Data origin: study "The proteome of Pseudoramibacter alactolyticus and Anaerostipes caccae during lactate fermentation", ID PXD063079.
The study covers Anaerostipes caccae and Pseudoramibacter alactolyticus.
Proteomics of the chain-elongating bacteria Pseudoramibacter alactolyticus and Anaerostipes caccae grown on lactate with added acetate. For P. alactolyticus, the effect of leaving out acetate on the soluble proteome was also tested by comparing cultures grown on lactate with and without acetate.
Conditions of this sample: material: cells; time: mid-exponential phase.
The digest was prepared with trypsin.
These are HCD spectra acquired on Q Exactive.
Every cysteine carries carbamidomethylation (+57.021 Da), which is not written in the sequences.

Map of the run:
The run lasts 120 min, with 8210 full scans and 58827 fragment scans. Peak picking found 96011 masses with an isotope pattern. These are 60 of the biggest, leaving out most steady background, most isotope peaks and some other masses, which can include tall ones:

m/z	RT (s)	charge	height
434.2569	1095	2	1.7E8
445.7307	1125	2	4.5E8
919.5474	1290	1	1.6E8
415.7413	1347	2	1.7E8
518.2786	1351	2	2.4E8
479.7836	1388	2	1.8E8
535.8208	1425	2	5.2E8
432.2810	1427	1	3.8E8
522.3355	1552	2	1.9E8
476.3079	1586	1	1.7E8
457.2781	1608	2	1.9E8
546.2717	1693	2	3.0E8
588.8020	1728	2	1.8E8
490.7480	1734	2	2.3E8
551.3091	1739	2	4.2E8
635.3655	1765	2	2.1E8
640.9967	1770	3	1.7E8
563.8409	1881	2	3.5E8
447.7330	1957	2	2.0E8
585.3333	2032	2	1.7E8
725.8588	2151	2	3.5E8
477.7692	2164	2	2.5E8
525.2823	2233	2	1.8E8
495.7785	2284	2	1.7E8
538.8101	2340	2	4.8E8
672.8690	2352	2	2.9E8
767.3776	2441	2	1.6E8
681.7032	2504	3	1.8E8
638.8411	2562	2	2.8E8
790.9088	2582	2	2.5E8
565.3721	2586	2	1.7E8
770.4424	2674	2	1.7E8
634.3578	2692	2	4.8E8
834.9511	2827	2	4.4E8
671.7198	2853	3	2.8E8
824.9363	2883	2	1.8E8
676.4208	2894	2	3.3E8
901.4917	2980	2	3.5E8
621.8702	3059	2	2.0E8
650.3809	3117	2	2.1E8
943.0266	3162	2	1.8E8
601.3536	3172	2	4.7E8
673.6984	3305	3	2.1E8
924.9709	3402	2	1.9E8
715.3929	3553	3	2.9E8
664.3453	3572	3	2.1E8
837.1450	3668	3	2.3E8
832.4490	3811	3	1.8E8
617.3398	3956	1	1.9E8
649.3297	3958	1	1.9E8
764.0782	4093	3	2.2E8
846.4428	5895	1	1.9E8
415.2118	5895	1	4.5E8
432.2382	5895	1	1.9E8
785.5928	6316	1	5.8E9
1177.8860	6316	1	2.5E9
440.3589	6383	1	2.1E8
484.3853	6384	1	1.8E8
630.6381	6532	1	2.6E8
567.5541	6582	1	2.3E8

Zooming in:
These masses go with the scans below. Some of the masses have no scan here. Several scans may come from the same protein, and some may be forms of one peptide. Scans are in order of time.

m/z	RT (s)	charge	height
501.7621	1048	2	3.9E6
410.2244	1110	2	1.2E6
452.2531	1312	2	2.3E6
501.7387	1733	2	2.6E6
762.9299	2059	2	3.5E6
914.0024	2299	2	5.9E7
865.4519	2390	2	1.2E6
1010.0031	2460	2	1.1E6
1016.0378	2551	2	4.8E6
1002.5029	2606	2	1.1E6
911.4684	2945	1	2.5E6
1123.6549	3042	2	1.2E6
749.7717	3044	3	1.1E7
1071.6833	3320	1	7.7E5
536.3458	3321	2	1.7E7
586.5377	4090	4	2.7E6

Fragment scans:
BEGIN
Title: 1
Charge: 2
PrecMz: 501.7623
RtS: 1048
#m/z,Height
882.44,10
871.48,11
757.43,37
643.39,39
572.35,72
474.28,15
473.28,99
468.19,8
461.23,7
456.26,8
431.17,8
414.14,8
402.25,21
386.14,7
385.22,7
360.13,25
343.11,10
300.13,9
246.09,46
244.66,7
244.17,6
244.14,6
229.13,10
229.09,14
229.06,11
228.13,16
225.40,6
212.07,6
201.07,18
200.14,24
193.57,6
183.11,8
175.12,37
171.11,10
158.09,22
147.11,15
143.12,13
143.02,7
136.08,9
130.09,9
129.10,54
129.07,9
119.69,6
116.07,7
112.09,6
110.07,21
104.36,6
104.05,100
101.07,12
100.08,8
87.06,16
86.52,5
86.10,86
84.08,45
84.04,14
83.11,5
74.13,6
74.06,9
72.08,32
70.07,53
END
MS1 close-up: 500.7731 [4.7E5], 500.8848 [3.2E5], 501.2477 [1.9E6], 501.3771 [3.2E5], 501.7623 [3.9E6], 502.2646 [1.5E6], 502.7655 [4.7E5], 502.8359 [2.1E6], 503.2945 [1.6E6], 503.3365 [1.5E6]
Assigned peaks:
mz,ion
72.08,V immonium
87.06,N immonium
101.07,int(AG-CO)
104.05,M immonium
112.09,R-NH3 immonium
129.07,int(AG)
143.12,int(AV-CO)
158.09,y1-NH3
171.11,int(AV)
175.12,y1
228.13,int(VAG)
229.06,b2-NH3
229.09,int(NN)
229.13,y2-NH3
246.09,b2
300.13,int(NNA)
343.11,b3-NH3
360.13,b3
385.22,y4-NH3
402.25,y4
414.14,b4-NH3
431.17,b4
456.26,y5-NH3
473.28,y5
572.35,y6
643.39,y7
757.43,y8
871.48,y9
Rank 1: MNNAVAGVAR
Certainty: 0.99
Source protein: Cell division protein FtsZ (ftsZ, B0M8Y3, Anaerostipes caccae)

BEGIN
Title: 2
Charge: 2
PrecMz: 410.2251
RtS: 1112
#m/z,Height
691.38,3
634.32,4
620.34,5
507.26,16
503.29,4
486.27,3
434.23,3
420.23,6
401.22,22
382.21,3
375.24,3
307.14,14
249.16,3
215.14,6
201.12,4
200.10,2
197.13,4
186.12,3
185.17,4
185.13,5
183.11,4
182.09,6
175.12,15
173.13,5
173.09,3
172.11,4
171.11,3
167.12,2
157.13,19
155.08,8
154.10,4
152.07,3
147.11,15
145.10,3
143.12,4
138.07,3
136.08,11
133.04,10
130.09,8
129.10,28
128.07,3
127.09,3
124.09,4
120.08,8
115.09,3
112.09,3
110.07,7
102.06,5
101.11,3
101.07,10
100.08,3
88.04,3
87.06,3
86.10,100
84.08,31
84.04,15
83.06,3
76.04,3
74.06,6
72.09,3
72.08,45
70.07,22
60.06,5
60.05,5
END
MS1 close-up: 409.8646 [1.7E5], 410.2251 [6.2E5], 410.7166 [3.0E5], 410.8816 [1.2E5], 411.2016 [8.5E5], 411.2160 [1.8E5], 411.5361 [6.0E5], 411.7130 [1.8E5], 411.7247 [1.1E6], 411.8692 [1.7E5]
Assigned peaks:
mz,ion
60.05,S immonium
84.04,Q-NH3 immonium
84.08,K-NH3 immonium
86.10,L/I immonium
101.07,a1
101.11,K immonium
129.10,y1-H2O
130.09,y1-NH3
133.04,C(cam) immonium
147.11,y1
172.11,a2
182.09,b2-H2O
200.10,b2
307.14,y2
382.21,b4-H2O
401.22,precursor-H2O++
420.23,y3
507.26,y4
620.34,y5
691.38,y6
Rank 1: QALSLCK
Certainty: 0.99
Source protein: Cell division protein FtsZ (ftsZ, B0M8Y3, Anaerostipes caccae)

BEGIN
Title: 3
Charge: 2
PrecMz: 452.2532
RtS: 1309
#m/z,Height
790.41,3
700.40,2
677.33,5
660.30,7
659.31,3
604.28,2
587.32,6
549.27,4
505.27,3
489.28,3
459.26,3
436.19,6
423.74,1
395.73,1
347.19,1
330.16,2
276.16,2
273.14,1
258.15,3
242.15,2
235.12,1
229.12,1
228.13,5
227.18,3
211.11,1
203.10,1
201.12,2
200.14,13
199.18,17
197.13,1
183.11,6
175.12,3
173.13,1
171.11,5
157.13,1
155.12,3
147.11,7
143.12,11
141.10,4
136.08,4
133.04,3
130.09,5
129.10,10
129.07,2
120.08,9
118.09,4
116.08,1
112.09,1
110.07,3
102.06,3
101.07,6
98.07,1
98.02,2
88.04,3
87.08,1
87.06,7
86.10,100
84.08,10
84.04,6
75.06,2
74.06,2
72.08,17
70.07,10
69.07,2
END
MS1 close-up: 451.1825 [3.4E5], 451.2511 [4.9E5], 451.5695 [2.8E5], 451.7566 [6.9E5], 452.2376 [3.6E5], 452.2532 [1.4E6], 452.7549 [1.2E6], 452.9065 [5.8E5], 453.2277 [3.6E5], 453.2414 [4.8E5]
Assigned peaks:
mz,ion
84.04,E-H2O immonium
84.08,K-NH3 immonium
86.10,L/I immonium
101.07,Q immonium
102.06,E immonium
129.10,y1-H2O
130.09,y1-NH3
133.04,C(cam) immonium
147.11,y1
199.18,a2
227.18,b2
242.15,int(LQ)
258.15,y2-H2O
276.16,y2
330.16,y5-H2O++
436.19,y3
549.27,y4
659.31,y5-H2O
660.30,y5-NH3
677.33,y5
790.41,y6
Rank 1: LLQICEK
Certainty: 0.99
Source protein: Cell division protein FtsZ (ftsZ, B0M8Y3, Anaerostipes caccae)

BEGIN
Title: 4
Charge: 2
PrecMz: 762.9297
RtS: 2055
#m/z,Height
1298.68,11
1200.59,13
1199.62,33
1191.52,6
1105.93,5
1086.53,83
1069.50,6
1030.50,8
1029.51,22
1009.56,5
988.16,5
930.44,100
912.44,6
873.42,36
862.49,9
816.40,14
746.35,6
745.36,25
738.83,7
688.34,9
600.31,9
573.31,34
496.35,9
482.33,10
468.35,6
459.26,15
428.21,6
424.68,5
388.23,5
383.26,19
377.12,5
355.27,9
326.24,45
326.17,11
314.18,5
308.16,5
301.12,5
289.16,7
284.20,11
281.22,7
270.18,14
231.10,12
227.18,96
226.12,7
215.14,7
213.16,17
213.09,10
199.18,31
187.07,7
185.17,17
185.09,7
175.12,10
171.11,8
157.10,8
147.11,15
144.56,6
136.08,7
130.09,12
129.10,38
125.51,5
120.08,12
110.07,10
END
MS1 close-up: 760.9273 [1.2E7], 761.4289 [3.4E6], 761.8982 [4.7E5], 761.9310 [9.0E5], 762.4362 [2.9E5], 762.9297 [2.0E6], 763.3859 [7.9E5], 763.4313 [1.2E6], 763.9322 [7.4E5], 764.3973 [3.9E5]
Assigned peaks:
mz,ion
129.10,int(GV-CO)
157.10,int(GV)
171.11,int(IG)
175.12,y1
185.17,int(LV-CO)
199.18,a2
213.16,int(LV)
227.18,b2
270.18,int(VIG)
289.16,y2
301.12,int(N[+0.9840]NA)
326.24,b3
383.26,int(LVIG)
388.23,y3
459.26,y4
468.35,a5
496.35,b5
573.31,y5
600.31,y13++
688.34,y6
745.36,y7
816.40,y8
873.42,y9
930.44,y10
1029.51,y11
1069.50,y12-NH3
1086.53,y12
1199.62,y13
1298.68,y14
Rank 1: ILVIGVGGAGN[+0.9840]NAVNR
Certainty: 0.90
Close rivals: ILVIGVGGAGNN[+0.9840]AVNR (confidence 0.05)
Too few site-determining ions to place the modification firmly.
Source protein: Cell division protein FtsZ (ftsZ, B0M8Y3, Anaerostipes caccae)

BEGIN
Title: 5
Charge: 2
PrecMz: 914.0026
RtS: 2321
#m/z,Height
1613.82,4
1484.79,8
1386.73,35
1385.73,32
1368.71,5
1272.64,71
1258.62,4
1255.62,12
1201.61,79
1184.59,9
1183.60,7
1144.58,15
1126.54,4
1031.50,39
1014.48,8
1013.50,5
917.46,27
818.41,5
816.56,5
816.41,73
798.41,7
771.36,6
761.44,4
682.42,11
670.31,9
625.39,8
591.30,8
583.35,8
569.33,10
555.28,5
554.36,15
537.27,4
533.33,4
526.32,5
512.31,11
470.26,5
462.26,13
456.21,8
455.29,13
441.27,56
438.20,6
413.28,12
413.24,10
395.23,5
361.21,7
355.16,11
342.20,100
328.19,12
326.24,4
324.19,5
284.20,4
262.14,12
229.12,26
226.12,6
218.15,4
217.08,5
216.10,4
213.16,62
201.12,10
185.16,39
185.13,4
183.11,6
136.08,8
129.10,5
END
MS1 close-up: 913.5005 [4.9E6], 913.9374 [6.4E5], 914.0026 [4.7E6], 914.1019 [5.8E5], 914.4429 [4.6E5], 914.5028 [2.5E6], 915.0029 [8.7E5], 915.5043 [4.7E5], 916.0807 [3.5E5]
Assigned peaks:
mz,ion
129.10,y1-H2O
183.11,int(TV-H2O)
185.13,int(IA)
185.16,a2
201.12,int(TV)
213.16,b2
216.10,int(NT)
226.12,int(PQ)
229.12,int(VE)
262.14,y2
284.20,int(VIA)
324.19,b3-H2O
328.19,int(VEV)
342.20,b3
355.16,int(PQE)
361.21,y3
413.24,int(EVIA)
413.28,a4
441.27,b4
456.21,int(TPQE)
462.26,y4
554.36,b5
555.28,int(PQETV)
591.30,y5
625.39,b6
670.31,int(PQETVD)
682.42,b7
798.41,y7-H2O
816.41,y7
917.46,y8
1013.50,y9-H2O
1014.48,y9-NH3
1031.50,y9
1144.58,y10
1183.60,y11-H2O
1184.59,y11-NH3
1201.61,y11
1255.62,y12-NH3
1272.64,y12
1368.71,y13-NH3
1385.73,y13
1386.73,y13 isotope
1484.79,y14
Rank 1: LVEVIAGINTPQETVDK with an M+1 precursor
Certainty: 0.90
Source protein: 3-hydroxybutyryl-CoA dehydrogenase (ANACAC_00254, B0M9N2, Anaerostipes caccae)

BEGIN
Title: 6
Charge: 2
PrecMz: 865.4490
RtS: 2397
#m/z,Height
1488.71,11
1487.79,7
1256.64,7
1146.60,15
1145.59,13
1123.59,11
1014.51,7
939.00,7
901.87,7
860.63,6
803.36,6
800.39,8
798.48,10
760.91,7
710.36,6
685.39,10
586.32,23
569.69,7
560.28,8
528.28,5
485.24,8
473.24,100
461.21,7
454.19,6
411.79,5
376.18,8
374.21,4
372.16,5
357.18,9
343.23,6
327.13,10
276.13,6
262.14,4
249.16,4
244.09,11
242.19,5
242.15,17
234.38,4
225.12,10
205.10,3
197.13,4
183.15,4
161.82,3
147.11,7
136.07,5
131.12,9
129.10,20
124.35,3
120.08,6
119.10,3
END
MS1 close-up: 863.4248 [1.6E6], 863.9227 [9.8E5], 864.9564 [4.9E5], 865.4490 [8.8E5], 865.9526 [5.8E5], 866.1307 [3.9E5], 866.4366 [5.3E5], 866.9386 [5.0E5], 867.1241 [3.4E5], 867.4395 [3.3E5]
Assigned peaks:
mz,ion
129.10,y1-H2O
147.11,y1
225.12,b2-NH3
242.15,b2
244.09,int(QD)
262.14,y2
327.13,int(PND)
357.18,b3
376.18,y3
473.24,y4
485.24,b4
586.32,y5
685.39,y6
798.48,y7
800.39,b7
1145.59,y10
1146.60,y10 isotope
1256.64,b11
Rank 1: LQDQVDTMIVIPNDK with an M+1 precursor
Certainty: 0.99
Source protein: Cell division protein FtsZ (ftsZ, B0M8Y3, Anaerostipes caccae)

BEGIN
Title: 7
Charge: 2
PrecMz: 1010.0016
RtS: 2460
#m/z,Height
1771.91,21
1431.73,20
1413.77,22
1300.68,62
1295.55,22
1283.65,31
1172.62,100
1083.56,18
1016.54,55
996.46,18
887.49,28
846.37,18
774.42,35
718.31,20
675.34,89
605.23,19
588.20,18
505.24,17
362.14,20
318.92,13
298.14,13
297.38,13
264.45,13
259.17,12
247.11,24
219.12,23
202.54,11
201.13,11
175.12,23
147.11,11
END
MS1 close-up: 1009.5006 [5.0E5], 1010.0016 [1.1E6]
Assigned peaks:
mz,ion
175.12,y1
219.12,a2
247.11,b2
298.14,b3-CH4SO
362.14,b3
505.24,y4
588.20,b5-NH3
605.23,b5
675.34,y6
718.31,b6
774.42,y7
846.37,b7
887.49,y8
1016.54,y9
1172.62,y11
1283.65,y12-NH3
1300.68,y12
1413.77,y13
Rank 1: M[+15.9949]VDENIQGVELVGINTDR with an M+1 precursor
Certainty: 0.99
Source protein: Cell division protein FtsZ (ftsZ, B0M8Y3, Anaerostipes caccae)

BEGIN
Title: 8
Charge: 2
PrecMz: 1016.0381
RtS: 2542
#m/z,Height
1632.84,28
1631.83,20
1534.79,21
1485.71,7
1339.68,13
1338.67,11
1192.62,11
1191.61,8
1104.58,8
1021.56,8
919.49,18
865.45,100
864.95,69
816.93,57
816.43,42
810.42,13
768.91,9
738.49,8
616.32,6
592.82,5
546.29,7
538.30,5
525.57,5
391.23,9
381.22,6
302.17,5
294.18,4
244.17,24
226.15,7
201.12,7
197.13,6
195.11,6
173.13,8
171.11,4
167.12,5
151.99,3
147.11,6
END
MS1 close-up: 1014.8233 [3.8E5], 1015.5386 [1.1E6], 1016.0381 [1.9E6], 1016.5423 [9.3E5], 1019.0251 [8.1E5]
Assigned peaks:
mz,ion
147.11,y1
167.12,int(PP-CO)
173.13,a2
195.11,int(PP)
197.13,int(PV)
201.12,b2
226.15,y2-H2O
244.17,y2
294.18,int(PPV)
302.17,b3
381.22,b4-H2O
391.23,int(PPPV)
538.30,int(PPPVF)
546.29,y5
816.43,y15++
816.93,y15++ isotope
864.95,y16++
865.45,y16++ isotope
919.49,y8
1104.58,y10
1191.61,y11
1192.62,y11 isotope
1338.67,y12
1339.68,y12 isotope
1534.79,y14
1631.83,y15
1632.84,y15 isotope
Rank 1: SITPPPVFSGQPIYSSQPK with an M+1 precursor
Certainty: 0.99
Source protein: Cell division protein FtsZ (ftsZ, B0M8Y3, Anaerostipes caccae)

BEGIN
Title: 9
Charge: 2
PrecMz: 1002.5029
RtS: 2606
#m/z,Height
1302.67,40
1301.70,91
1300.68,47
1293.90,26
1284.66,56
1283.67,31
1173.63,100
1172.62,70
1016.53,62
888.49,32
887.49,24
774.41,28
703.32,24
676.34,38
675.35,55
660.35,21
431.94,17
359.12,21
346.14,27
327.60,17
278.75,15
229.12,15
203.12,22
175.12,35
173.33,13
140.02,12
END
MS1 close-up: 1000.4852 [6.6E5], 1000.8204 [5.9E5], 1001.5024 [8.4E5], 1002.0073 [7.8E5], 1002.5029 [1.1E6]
Assigned peaks:
mz,ion
175.12,y1
203.12,a2
229.12,int(VE)
346.14,b3
359.12,int(DEN)
675.35,y6
774.41,y7
887.49,y8
888.49,y8 isotope
1016.53,y9
1172.62,y11
1173.63,y11 isotope
1283.67,y12-NH3
1284.66,y12-NH3 isotope
1300.68,y12
Rank 1: MVDENIQGVELVGINTDR with an M+2 precursor
Certainty: 0.90
Source protein: Cell division protein FtsZ (ftsZ, B0M8Y3, Anaerostipes caccae)

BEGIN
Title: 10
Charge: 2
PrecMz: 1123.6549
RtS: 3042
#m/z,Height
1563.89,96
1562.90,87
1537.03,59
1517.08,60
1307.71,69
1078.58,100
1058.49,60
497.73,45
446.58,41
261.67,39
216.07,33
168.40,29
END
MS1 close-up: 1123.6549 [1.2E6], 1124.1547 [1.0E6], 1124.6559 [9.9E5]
Assigned peaks:
mz,ion
1078.58,y9
1307.71,y11
1562.90,y14
1563.89,y14 isotope
Rank 1: SLGILTVGVVTKPFTFEGKPR
Certainty: 0.60
Source protein: Cell division protein FtsZ (ftsZ, B0M8Y3, Anaerostipes caccae), if the peptide is right

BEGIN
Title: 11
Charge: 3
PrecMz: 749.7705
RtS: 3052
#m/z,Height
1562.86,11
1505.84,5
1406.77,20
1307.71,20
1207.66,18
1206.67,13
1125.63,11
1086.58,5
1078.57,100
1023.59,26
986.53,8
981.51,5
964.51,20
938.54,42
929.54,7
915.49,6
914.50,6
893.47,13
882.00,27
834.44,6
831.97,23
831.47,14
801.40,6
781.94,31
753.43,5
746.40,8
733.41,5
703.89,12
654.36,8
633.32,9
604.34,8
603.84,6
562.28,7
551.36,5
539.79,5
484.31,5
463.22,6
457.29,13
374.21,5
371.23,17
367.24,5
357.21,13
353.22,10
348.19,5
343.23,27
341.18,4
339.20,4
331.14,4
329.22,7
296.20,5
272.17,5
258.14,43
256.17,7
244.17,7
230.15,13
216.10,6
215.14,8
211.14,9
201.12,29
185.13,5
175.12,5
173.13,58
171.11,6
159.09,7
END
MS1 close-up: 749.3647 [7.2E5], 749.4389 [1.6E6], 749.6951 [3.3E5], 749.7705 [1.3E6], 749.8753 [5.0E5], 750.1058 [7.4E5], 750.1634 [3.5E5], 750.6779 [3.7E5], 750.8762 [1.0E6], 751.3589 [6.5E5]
Assigned peaks:
mz,ion
171.11,int(LG)
173.13,a2
175.12,y1
201.12,b2
215.14,int(LT)
230.15,a3
256.17,int(VGV)
258.14,b3
272.17,y2
329.22,int(VTK)
343.23,a4
353.22,b4-H2O
357.21,int(TVGV)
371.23,b4
457.29,y4
484.31,b5
539.79,y9++
603.84,y10++
604.34,y10++ isotope
654.36,y11++
703.89,y12++
733.41,y6
753.43,y13++
781.94,y14++
831.47,y15++
831.97,y15++ isotope
834.44,y7
882.00,y16++
929.54,y17-H2O++
938.54,y17++
981.51,y8
1023.59,y19++
1078.57,y9
1206.67,y10
1307.71,y11
1406.77,y12
1505.84,y13
1562.86,y14
Rank 1: SLGILTVGVVTKPFTFEGKPR with an M+1 precursor
Certainty: 0.99
Source protein: Cell division protein FtsZ (ftsZ, B0M8Y3, Anaerostipes caccae)

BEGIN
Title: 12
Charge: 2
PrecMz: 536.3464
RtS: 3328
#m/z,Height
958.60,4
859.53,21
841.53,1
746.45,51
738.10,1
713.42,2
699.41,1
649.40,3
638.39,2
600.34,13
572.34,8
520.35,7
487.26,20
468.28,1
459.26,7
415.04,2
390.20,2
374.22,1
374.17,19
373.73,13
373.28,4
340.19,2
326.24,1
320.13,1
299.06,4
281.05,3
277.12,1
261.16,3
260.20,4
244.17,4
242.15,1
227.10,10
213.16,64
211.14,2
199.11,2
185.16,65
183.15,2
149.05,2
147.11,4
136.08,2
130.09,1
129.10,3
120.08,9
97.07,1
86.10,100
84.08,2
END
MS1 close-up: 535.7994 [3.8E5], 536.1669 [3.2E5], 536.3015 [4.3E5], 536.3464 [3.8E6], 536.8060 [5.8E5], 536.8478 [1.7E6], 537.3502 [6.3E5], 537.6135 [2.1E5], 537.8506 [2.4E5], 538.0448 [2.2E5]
Assigned peaks:
mz,ion
84.08,K-NH3 immonium
86.10,L/I immonium
120.08,F immonium
129.10,y1-H2O
130.09,y1-NH3
147.11,y1
183.15,int(IP-CO)
185.16,a2
199.11,int(PE-CO)
211.14,int(IP)
213.16,b2
227.10,int(PE)
260.20,y2
261.16,int(FL)
277.12,int(EF)
326.24,b3
340.19,int(IPE)
373.28,y3
373.73,y6++
374.17,int(PEF)
390.20,int(EFL)
487.26,int(IPEF)
520.35,y4
600.34,int(PEFLL)
649.40,y5
699.41,b6
746.45,y6
859.53,y7
958.60,y8
Rank 1: IVIPEFLLK
Certainty: 0.99
Source protein: Cell division protein FtsZ (ftsZ, B0M8Y3, Anaerostipes caccae)

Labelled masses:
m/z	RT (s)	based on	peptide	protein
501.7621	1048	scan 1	MNNAVAGVAR	ftsZ
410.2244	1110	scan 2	QALSLCK	ftsZ
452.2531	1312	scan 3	LLQICEK	ftsZ
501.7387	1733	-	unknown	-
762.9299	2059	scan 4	ILVIGVGGAGN[+0.9840]NAVNR (site uncertain)	ftsZ
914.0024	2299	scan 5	LVEVIAGINTPQETVDK with an M+1 precursor	3-hydroxybutyryl-CoA dehydrogenase (B0M9N2)
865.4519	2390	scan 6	LQDQVDTMIVIPNDK with an M+1 precursor	ftsZ
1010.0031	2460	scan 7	M[+15.9949]VDENIQGVELVGINTDR with an M+1 precursor	ftsZ
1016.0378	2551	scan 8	SITPPPVFSGQPIYSSQPK with an M+1 precursor	ftsZ
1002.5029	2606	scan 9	MVDENIQGVELVGINTDR with an M+2 precursor	ftsZ
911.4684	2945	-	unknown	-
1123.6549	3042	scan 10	SLGILTVGVVTKPFTFEGKPR (uncertain)	ftsZ, if the peptide is right
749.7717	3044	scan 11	SLGILTVGVVTKPFTFEGKPR with an M+1 precursor	ftsZ
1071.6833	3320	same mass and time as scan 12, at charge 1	IVIPEFLLK	ftsZ
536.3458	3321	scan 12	IVIPEFLLK	ftsZ
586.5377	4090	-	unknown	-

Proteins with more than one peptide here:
- Scans 1, 2, 3, 4, 6, 7, 8, 9, 11 and 12: 9 peptides of Cell division protein FtsZ (ftsZ, B0M8Y3, Anaerostipes caccae). These scans cover residues 11-51, 120-172, 321-339 and 367-375 of its 379 residues. Scan 10 may belong here too.